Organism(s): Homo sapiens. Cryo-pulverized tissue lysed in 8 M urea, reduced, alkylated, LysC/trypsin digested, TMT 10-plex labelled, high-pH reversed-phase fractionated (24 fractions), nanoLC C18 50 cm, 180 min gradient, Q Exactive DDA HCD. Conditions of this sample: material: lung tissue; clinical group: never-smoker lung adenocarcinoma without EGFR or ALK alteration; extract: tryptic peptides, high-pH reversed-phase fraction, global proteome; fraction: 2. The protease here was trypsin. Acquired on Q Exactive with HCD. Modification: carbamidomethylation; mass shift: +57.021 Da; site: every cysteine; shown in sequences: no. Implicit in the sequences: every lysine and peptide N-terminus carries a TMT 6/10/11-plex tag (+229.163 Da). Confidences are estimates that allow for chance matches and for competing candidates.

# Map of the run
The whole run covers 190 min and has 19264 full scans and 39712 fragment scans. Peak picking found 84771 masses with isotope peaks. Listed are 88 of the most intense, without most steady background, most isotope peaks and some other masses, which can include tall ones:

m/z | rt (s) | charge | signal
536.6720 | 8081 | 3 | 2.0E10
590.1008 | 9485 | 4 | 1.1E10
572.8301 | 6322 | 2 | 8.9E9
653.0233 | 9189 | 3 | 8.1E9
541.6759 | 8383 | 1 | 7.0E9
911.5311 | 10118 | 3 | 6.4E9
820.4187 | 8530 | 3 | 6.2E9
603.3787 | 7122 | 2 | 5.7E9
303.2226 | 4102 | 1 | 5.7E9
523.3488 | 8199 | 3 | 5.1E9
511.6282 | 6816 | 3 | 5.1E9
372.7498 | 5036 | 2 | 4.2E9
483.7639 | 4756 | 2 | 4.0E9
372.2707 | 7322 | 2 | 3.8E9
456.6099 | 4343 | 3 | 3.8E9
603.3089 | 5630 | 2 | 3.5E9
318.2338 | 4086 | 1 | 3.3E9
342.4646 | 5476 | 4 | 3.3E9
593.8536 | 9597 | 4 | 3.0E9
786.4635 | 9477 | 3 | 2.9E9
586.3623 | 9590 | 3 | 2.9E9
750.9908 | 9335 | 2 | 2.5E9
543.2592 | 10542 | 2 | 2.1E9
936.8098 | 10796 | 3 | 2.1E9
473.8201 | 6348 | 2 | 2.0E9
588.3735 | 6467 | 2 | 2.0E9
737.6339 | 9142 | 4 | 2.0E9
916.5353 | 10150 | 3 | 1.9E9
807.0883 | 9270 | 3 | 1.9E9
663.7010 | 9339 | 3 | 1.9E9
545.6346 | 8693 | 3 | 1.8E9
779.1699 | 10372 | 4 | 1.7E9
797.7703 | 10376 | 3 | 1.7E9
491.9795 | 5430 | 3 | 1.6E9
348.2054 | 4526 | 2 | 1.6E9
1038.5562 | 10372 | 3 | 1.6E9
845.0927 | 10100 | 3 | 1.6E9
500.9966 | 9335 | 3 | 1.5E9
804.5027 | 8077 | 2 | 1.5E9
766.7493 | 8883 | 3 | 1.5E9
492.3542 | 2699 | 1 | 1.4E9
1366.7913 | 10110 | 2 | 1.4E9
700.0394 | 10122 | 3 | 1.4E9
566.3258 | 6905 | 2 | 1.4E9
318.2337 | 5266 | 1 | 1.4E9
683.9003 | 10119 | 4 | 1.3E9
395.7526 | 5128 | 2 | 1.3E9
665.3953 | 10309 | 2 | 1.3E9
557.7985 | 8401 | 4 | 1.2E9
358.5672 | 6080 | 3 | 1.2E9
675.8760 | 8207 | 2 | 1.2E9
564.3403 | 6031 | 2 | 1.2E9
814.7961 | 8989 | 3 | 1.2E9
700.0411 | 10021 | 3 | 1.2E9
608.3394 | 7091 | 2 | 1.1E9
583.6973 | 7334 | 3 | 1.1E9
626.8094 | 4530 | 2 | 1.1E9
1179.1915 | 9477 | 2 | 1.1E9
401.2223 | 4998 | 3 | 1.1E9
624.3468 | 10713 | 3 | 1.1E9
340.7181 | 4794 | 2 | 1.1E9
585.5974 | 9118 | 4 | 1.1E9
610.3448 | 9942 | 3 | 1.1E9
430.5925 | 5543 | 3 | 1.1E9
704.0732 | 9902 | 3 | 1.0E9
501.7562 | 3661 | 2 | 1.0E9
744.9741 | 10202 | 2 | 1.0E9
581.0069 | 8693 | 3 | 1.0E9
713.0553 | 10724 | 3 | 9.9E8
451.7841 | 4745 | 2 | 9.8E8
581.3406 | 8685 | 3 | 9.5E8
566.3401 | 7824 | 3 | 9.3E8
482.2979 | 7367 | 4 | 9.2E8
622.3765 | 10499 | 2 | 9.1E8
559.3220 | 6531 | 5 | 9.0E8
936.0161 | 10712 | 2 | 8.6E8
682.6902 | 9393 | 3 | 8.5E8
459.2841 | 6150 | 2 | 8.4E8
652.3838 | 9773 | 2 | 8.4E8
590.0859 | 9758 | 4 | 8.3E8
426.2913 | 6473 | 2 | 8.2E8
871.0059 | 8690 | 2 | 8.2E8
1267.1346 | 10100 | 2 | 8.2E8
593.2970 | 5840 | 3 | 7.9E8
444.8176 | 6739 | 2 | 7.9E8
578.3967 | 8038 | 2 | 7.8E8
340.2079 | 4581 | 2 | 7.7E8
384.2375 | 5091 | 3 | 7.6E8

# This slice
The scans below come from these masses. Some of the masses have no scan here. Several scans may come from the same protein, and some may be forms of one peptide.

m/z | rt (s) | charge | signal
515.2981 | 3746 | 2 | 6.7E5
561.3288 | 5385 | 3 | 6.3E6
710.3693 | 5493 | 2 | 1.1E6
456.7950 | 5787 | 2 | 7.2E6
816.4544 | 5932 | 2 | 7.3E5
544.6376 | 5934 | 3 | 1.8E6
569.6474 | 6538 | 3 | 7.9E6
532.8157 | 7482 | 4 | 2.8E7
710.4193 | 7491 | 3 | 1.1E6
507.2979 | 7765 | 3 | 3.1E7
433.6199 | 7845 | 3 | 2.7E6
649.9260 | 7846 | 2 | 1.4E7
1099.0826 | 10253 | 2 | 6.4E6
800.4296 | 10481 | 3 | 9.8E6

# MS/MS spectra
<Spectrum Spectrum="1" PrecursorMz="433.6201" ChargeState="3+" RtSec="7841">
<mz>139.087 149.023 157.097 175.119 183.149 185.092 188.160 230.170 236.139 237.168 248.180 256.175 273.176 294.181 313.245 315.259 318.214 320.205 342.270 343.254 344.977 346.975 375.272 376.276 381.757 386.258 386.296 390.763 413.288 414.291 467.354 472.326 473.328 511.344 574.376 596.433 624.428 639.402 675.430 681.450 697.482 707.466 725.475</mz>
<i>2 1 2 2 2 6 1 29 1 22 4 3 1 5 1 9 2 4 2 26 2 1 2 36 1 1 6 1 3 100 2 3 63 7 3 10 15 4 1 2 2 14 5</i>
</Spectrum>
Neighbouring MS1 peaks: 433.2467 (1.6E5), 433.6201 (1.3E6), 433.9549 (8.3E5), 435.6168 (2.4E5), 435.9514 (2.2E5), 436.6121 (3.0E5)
Fragment ions:
230.170  tag ion
237.168  y(2)²⁺
315.259  a(1)
343.254  b(1)
376.276  y(1)
386.296  a(2)
414.291  b(2)
473.328  y(2)
511.344  b(3)
574.376  y(3)
596.433  a(4)
624.428  b(4)
675.430  y(4)
697.482  a(5)
707.466  b(5)-H2O
725.475  b(5)
Proposed peptide: LAPLTTPK
Reliability: near certain, 99%
From: Specifically androgen-regulated gene protein (SARG, Q9BW04)

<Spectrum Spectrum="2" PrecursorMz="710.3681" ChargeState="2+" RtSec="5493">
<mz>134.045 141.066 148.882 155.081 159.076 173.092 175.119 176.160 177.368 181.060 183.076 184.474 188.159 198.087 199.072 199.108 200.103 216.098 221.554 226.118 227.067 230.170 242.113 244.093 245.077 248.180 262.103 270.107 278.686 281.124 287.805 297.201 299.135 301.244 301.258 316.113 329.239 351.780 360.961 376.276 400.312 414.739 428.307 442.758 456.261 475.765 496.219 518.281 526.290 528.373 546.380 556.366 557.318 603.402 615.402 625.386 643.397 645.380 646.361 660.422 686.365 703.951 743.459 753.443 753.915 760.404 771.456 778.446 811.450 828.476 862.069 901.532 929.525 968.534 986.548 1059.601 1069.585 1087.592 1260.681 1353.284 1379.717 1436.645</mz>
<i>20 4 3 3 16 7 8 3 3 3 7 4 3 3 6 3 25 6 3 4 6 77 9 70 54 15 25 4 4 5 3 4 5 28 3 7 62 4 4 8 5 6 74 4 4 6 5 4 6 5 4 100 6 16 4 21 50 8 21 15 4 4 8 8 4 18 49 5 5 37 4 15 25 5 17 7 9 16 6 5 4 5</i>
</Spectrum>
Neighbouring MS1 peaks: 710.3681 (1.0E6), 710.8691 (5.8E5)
Fragment ions:
134.045  y(1)
141.066  int(GT-H2O)
155.081  int(TA-H2O)
159.076  int(GT)
173.092  int(TA)
198.087  int(QS-H2O)
200.103  int(AQ)
216.098  int(QS)
230.170  tag ion
244.093  y(2)-H2O
245.077  y(2)-NH3
262.103  y(2)
301.244  a(1)
316.113  y(3)-NH3
329.239  b(1)
400.312  a(2)
428.307  b(2)
528.373  a(3)
556.366  b(3)
615.402  a(4)
625.386  b(4)-H2O
643.397  b(4)
743.459  a(5)
753.443  b(5)-H2O
771.456  b(5)
811.450  b(6)-NH3
828.476  b(6)
901.532  a(7)
929.525  b(7)
968.534  b(8)-H2O
986.548  b(8)
1059.601  a(9)
1069.585  b(9)-H2O
1087.592  b(9)
Proposed peptide: VVQSQGTGTAQD
Reliability: near certain, 99%
From: Collagen alpha-1(VII) chain (COL7A1, Q02388)

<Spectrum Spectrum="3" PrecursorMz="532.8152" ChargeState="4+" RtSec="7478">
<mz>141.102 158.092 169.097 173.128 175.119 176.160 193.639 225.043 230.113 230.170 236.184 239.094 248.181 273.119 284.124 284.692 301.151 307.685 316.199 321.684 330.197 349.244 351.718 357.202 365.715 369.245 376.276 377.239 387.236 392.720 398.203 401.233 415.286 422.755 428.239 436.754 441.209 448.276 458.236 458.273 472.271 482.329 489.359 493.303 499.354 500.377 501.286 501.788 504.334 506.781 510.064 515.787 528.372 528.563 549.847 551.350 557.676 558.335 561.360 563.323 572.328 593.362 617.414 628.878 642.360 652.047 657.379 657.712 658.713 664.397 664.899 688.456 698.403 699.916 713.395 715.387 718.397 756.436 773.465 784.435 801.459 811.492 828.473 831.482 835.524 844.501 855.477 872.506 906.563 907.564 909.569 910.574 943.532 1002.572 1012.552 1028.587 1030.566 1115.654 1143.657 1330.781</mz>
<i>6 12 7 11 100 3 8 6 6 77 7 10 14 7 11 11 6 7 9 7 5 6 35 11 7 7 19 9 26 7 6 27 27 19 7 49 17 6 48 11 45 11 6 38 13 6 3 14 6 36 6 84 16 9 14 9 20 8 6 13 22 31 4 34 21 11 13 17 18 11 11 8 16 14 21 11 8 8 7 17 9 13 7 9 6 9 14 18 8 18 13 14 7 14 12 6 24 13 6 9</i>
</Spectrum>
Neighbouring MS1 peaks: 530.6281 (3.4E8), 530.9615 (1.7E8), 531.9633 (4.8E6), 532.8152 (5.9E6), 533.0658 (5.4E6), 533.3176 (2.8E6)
Fragment ions:
141.102  int(PA-CO)
158.092  y(1)-NH3
169.097  int(PA)
175.119  y(1)
193.639  b(1)²⁺
230.113  int(AAS)
230.170  tag ion
273.119  y(2)-NH3
284.124  int(PAD)
301.151  int(AAAS)
321.684  b(3)-NH3²⁺
330.197  b(3)²⁺
357.202  b(4)-NH3²⁺
365.715  b(4)²⁺
392.720  b(5)-NH3²⁺
401.233  b(5)²⁺
415.286  int(GK)
428.239  b(6)-NH3²⁺
436.754  b(6)²⁺
441.209  y(4)-NH3
458.236  y(4)
472.271  b(7)²⁺
482.329  b(2)-NH3
493.303  y(7)²⁺
499.354  b(2)
506.781  b(8)-H2O²⁺
515.787  b(8)²⁺
528.372  int(LGK)
528.563  precursor-NH3⁴⁺
549.847  y(8)²⁺
557.676  b(12)³⁺
563.323  b(9)-H2O²⁺
572.328  b(9)²⁺
593.362  y(9)²⁺
642.360  b(3)-NH3
652.047  b(15)³⁺
657.379  b(11)²⁺
664.397  y(11)²⁺
664.899  y(11)²⁺ 13C
699.916  y(12)²⁺
713.395  b(4)-NH3
773.465  a(5)
784.435  b(5)-NH3
801.459  b(5)
855.477  b(6)-NH3
943.532  b(7)
1002.572  a(8)
1012.552  b(8)-H2O
1030.566  b(8)
1115.654  a(9)
1143.657  b(9)
Proposed peptide: RLCAAAASILGKPADR
Reliability: near certain, 99%
From: D-dopachrome decarboxylase (DDT, P30046) (or a close relative)

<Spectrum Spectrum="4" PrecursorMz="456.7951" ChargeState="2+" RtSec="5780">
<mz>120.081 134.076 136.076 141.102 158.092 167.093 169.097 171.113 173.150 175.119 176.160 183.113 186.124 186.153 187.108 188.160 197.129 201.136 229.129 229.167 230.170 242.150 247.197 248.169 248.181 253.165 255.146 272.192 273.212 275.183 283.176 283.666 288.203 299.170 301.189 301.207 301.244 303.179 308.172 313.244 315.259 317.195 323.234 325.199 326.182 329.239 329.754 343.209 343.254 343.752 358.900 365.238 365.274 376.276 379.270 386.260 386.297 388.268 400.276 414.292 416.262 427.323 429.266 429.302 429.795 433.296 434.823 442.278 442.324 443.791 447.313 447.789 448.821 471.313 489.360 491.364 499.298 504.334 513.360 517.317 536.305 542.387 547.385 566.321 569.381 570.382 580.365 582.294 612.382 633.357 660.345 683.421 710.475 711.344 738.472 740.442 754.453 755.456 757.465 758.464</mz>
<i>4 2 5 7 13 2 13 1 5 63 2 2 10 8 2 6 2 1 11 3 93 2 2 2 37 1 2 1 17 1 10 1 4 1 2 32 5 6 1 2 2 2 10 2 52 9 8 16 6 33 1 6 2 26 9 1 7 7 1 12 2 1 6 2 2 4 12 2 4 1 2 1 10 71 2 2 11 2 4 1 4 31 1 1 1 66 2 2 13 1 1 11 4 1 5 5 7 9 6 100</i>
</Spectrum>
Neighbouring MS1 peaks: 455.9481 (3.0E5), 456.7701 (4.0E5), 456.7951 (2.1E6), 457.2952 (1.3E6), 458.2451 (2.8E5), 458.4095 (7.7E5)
Fragment ions: no ion series assigned
Proposed peptide: no peptide assigned

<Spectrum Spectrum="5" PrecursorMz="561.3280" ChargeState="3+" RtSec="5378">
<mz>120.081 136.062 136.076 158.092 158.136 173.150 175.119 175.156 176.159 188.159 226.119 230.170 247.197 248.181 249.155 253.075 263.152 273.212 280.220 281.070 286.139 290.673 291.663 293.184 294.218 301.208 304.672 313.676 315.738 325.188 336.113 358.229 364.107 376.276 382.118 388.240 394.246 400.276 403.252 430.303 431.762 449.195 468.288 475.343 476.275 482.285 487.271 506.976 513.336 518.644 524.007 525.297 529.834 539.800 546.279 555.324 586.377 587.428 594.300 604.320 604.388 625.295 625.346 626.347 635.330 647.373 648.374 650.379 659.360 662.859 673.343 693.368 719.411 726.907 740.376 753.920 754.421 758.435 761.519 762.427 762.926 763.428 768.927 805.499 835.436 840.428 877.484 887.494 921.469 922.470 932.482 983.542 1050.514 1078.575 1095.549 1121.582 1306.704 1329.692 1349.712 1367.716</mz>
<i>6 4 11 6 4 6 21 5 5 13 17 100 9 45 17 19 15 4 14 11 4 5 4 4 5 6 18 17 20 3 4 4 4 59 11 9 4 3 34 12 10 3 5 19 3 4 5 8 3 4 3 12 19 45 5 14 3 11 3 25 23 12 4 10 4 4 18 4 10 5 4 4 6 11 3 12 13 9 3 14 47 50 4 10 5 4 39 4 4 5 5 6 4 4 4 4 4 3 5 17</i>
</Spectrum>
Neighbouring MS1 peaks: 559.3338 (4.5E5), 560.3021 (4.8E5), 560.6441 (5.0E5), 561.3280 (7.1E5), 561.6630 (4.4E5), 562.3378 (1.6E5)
Fragment ions:
230.170  tag ion
294.218  b(1)²⁺
376.276  y(1)
394.246  b(2)-H2O²⁺
403.252  b(2)²⁺
431.762  b(3)²⁺
475.343  y(2)
482.285  b(4)²⁺
539.800  b(5)²⁺
555.324  precursor-H2O³⁺
586.377  y(3)-H2O
587.428  b(1)
604.320  b(6)²⁺
604.388  y(3)
719.411  y(4)
805.499  b(2)
877.484  y(6)
1095.549  y(7)
1306.704  b(7)
Proposed peptide: KW[+31.9898]GTDEVK
Reliability: very likely, 90%
From: Annexin A4 (ANXA4, P09525)

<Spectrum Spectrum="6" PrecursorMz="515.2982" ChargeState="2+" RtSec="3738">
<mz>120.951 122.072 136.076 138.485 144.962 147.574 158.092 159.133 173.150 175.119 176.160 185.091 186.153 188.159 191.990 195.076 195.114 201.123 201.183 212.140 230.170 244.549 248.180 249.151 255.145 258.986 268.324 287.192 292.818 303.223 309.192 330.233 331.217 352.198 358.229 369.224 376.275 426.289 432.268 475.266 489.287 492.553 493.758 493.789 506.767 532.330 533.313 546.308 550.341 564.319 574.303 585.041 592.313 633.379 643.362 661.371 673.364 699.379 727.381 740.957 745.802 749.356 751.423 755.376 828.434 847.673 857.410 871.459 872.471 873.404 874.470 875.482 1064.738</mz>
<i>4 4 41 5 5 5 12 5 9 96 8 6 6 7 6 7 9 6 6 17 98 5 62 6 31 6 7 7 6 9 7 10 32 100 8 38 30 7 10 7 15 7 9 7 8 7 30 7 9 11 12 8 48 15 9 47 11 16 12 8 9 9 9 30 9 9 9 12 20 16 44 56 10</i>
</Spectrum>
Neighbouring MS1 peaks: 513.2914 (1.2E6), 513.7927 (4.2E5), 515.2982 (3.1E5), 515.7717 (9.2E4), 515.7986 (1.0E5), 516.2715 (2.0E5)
Fragment ions:
158.092  y(1)-NH3
175.119  y(1)
230.170  tag ion
255.145  y(2)-NH3
303.223  a(1)
331.217  b(1)
352.198  y(3)-NH3
369.224  y(3)
432.268  b(2)
533.313  b(3)
633.379  a(4)
643.362  b(4)-H2O
661.371  b(4)
699.379  y(6)
Proposed peptide: TTTQPPR
Reliability: very likely, 85%
From: Protein FAM241B (FAM241B, Q96D05)

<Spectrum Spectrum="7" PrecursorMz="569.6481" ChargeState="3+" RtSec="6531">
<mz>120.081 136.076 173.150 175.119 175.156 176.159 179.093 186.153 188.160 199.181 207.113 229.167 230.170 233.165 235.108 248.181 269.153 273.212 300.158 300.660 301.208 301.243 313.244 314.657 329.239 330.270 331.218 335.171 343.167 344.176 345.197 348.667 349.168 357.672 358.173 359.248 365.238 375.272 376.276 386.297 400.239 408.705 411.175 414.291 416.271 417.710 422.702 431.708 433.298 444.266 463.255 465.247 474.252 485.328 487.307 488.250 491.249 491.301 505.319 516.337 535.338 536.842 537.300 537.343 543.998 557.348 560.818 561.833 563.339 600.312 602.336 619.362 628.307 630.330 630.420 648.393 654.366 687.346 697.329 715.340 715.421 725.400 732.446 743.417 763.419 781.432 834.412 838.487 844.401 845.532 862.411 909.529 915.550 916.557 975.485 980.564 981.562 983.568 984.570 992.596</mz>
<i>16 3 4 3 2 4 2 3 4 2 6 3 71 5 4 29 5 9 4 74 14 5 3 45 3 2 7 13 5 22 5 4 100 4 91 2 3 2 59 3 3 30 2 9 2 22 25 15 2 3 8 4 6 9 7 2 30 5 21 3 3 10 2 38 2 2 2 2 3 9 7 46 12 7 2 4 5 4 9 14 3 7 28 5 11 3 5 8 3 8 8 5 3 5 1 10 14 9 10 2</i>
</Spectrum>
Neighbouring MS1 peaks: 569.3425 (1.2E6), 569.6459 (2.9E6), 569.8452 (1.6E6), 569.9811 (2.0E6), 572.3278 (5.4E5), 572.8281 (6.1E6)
Fragment ions:
120.081  imm. F
207.113  int(SF-CO)
230.170  tag ion
235.108  int(SF)
314.657  b(3)²⁺
331.218  b(1)
349.168  b(4)-H2O²⁺
358.173  b(4)²⁺
359.248  y(1)-NH3
376.276  y(1)
422.702  b(5)-H2O²⁺
431.708  b(5)²⁺
463.255  a(2)
487.307  y(2)-H2O
488.250  b(6)²⁺
491.249  b(2)
505.319  y(2)
600.312  a(3)
602.336  y(3)-NH3
619.362  y(3)
628.307  b(3)
687.346  a(4)
697.329  b(4)-H2O
715.340  b(4)
715.421  y(4)-NH3
732.446  y(4)
834.412  a(5)
844.401  b(5)-H2O
845.532  y(5)
862.411  b(5)
975.485  b(6)
992.596  y(6)
Proposed peptide: TCHSFIINEK
Reliability: near certain, 99%
From: Eukaryotic translation initiation factor 3 subunit C-like protein (EIF3CL, B5ME19) (or a close relative)

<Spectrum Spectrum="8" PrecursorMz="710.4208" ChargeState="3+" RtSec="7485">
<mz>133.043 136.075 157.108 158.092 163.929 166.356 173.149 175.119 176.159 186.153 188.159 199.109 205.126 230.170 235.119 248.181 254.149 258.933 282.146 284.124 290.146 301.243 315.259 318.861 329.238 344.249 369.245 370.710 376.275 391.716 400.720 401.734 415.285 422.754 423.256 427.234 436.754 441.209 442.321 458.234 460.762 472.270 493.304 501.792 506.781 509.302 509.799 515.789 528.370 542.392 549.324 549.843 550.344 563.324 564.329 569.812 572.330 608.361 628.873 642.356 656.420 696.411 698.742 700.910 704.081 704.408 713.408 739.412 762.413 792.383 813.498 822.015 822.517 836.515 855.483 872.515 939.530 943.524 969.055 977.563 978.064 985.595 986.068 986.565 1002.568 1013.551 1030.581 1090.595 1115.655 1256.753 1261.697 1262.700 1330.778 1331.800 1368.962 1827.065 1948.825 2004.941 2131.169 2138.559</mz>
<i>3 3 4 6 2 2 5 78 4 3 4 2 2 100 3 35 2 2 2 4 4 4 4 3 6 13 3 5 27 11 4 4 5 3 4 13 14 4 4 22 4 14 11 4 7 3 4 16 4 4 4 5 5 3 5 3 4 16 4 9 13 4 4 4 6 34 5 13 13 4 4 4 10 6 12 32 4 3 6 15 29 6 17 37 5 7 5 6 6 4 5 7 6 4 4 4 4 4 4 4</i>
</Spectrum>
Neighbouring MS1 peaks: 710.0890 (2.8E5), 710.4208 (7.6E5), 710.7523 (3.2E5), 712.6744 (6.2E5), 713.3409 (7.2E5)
Fragment ions:
133.043  imm. C(cam)
157.108  y(1)-H2O
158.092  y(1)-NH3
175.119  y(1)
230.170  tag ion
284.124  int(PAD)
290.146  y(2)
436.754  b(6)²⁺
441.209  y(4)-NH3
458.234  y(4)
472.270  b(7)²⁺
493.304  y(7)²⁺
506.781  b(8)-H2O²⁺
515.789  b(8)²⁺
528.370  int(LGK)
549.843  y(8)²⁺
550.344  y(8)²⁺ 13C
563.324  b(9)-H2O²⁺
572.330  b(9)²⁺
628.873  b(10)²⁺
642.356  b(3)-NH3
704.081  precursor-H2O³⁺
704.408  precursor-NH3³⁺
713.408  b(4)-NH3
855.483  b(6)-NH3
872.515  b(6)
943.524  b(7)
969.055  b(15)-NH3²⁺
977.563  b(15)²⁺
978.064  b(15)²⁺ 13C
985.595  y(7)
1002.568  a(8)
1013.551  b(8)-NH3
1030.581  b(8)
1256.753  b(10)
Proposed peptide: RLCAAAASILGKPADR at M+1
Reliability: near certain, 99%
From: D-dopachrome decarboxylase (DDT, P30046) (or a close relative)

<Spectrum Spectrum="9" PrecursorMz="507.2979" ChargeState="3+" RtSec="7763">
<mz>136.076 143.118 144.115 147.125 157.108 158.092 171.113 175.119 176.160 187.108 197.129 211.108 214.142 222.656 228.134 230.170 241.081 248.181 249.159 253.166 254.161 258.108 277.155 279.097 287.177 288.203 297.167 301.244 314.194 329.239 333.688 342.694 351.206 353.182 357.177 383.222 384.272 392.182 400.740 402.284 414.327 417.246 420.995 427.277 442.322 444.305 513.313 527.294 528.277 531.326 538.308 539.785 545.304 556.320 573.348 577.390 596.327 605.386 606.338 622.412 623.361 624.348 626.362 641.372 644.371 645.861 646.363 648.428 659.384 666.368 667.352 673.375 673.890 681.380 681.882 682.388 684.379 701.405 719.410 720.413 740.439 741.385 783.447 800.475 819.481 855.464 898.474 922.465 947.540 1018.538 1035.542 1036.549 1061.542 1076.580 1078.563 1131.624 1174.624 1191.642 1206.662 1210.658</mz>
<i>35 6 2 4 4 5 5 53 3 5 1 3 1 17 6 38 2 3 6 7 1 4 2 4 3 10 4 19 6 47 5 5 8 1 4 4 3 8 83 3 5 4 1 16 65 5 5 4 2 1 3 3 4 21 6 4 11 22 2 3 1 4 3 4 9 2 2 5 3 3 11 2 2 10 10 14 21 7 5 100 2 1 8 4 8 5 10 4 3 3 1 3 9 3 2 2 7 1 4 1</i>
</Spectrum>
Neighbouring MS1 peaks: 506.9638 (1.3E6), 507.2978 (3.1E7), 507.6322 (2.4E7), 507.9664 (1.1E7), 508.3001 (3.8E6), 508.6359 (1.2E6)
Fragment ions:
136.076  imm. Y
157.108  y(1)-H2O
158.092  y(1)-NH3
175.119  y(1)
214.142  y(3)-NH3²⁺
222.656  y(3)²⁺
228.134  int(VQ)
230.170  tag ion
249.159  int(LY-CO)
258.108  int(QE)
277.155  int(LY)
279.097  int(YD)
287.177  y(4)²⁺
301.244  a(1)
314.194  y(2)-NH3
329.239  b(1)
342.694  y(5)-NH3²⁺
351.206  y(5)²⁺
357.177  int(VQE)
392.182  int(LYD)
400.740  y(6)²⁺
414.327  a(2)
427.277  y(3)-NH3
442.322  b(2)
444.305  y(3)
527.294  int(QELR)
539.785  y(8)²⁺
556.320  y(4)-NH3
573.348  y(4)
577.390  a(3)
596.327  y(9)²⁺
605.386  b(3)
684.379  y(5)-NH3
701.405  y(5)
720.413  b(4)
783.447  y(6)-NH3
800.475  y(6)
819.481  b(5)
898.474  y(7)-NH3
947.540  b(6)
1061.542  y(8)-NH3
1076.580  b(7)
1078.563  y(8)
1174.624  y(9)-NH3
1191.642  y(9)
Proposed peptide: VLYDVQELRR
Reliability: near certain, 99%
From: Annexin A4 (ANXA4, P09525)

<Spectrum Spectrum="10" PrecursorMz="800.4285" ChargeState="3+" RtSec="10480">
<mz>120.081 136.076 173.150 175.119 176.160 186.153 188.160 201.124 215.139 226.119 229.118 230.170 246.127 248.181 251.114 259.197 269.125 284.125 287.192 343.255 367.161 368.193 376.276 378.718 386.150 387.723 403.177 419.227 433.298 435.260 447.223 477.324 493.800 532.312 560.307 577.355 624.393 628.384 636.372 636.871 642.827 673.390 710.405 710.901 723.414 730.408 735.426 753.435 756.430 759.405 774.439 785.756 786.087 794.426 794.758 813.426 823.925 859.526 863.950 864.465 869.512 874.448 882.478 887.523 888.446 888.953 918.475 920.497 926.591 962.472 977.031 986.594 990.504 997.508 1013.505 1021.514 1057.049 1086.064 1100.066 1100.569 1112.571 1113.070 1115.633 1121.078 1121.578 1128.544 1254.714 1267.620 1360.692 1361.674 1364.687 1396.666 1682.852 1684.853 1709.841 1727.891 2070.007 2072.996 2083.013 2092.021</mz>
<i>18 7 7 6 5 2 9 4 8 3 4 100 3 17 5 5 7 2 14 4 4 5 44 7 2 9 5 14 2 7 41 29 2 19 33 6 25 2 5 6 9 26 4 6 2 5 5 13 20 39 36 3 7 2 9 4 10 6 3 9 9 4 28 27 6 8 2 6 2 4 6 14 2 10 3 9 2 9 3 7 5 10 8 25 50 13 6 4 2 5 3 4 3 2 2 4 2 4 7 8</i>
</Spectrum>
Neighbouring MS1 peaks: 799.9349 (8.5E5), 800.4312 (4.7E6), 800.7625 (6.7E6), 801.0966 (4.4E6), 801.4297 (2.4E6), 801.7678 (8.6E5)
Fragment ions:
120.081  imm. F
201.124  int(VE-CO)
215.139  int(LT)
229.118  int(VE)
230.170  tag ion
259.197  a(1)
287.192  b(1)
376.276  y(1)
403.177  int(RMD)
419.227  a(2)
447.223  b(2)
477.324  y(2)
532.312  a(3)
560.307  b(3)
624.393  y(3)
636.372  b(9)²⁺
636.871  b(9)²⁺ 13C
642.827  y(8)²⁺
673.390  b(4)
735.426  y(4)-H2O
753.435  y(4)
756.430  b(5)-H2O
759.405  b(11)²⁺
774.439  b(5)
794.426  precursor-H2O³⁺
794.758  precursor-NH3³⁺
813.426  y(11)²⁺
823.925  b(12)²⁺
859.526  a(6)
863.950  y(12)²⁺
864.465  y(5)-H2O
869.512  b(6)-H2O
882.478  y(5)
887.523  b(6)
888.446  b(13)²⁺
888.953  b(13)²⁺ 13C
920.497  y(13)²⁺
977.031  y(14)²⁺
986.594  b(7)
997.508  y(6)
1057.049  y(15)²⁺
1115.633  b(8)
1128.544  y(7)
1254.714  b(9)-NH3
1267.620  y(8)-NH3
1396.666  y(9)-NH3
Proposed peptide: GCILTLVERMDEEFTK
Reliability: near certain, 99%
From: Eukaryotic translation initiation factor 3 subunit C-like protein (EIF3CL, B5ME19) (or a close relative)

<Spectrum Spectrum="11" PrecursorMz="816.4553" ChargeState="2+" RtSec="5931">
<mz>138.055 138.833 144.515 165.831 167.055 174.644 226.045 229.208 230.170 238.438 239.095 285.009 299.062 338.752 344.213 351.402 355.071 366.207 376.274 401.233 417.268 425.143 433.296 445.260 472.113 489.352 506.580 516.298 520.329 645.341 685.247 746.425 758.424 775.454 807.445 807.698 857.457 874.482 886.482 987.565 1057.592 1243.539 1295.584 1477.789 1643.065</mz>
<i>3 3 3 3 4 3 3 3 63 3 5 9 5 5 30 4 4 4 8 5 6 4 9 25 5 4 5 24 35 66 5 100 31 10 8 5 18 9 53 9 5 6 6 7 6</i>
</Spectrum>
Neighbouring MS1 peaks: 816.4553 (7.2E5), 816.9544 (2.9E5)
Fragment ions:
230.170  tag ion
344.213  b(1)
376.274  y(1)
417.268  a(2)
433.296  y(2)
445.260  b(2)
516.298  b(3)
520.329  y(3)
645.341  b(4)
746.425  y(5)
758.424  b(5)
807.445  precursor-H2O²⁺
857.457  y(6)-NH3
874.482  y(6)
886.482  b(6)
987.565  y(7)
Proposed peptide: NTAELQPESGK
Reliability: near certain, 99%
From: Protein phosphatase 1G (PPM1G, O15355)

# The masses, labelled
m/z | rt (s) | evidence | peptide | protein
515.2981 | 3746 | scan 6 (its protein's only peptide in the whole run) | TTTQPPR | FAM241B (rests on one peptide)
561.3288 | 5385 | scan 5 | KW[+31.9898]GTDEVK | ANXA4
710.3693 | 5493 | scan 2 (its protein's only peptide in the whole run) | VVQSQGTGTAQD | COL7A1 (rests on one peptide)
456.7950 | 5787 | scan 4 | unassigned | -
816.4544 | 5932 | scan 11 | NTAELQPESGK | PPM1G
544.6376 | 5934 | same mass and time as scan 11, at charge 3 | NTAELQPESGK | PPM1G
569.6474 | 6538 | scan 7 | TCHSFIINEK | EIF3CL (or a close relative)
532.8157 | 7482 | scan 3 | RLCAAAASILGKPADR | DDT (or a close relative)
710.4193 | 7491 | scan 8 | RLCAAAASILGKPADR at M+1 | DDT (or a close relative)
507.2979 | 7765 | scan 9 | VLYDVQELRR | ANXA4
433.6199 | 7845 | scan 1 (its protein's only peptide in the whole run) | LAPLTTPK | SARG (rests on one peptide)
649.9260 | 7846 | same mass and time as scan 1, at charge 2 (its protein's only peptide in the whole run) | LAPLTTPK | SARG (rests on one peptide)
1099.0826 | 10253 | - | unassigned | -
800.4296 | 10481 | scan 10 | GCILTLVERMDEEFTK | EIF3CL (or a close relative)

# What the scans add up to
- Scans 5 and 9: 2 peptides of Annexin A4 (ANXA4, P09525). These scans cover residues 88-97 and 185-192 of its 319 residues.
- Scans 7 and 10: 2 peptides of Eukaryotic translation initiation factor 3 subunit C-like protein (EIF3CL, B5ME19). These scans cover residues 443-458 and 752-761 of its 914 residues. Each could also come from a close relative.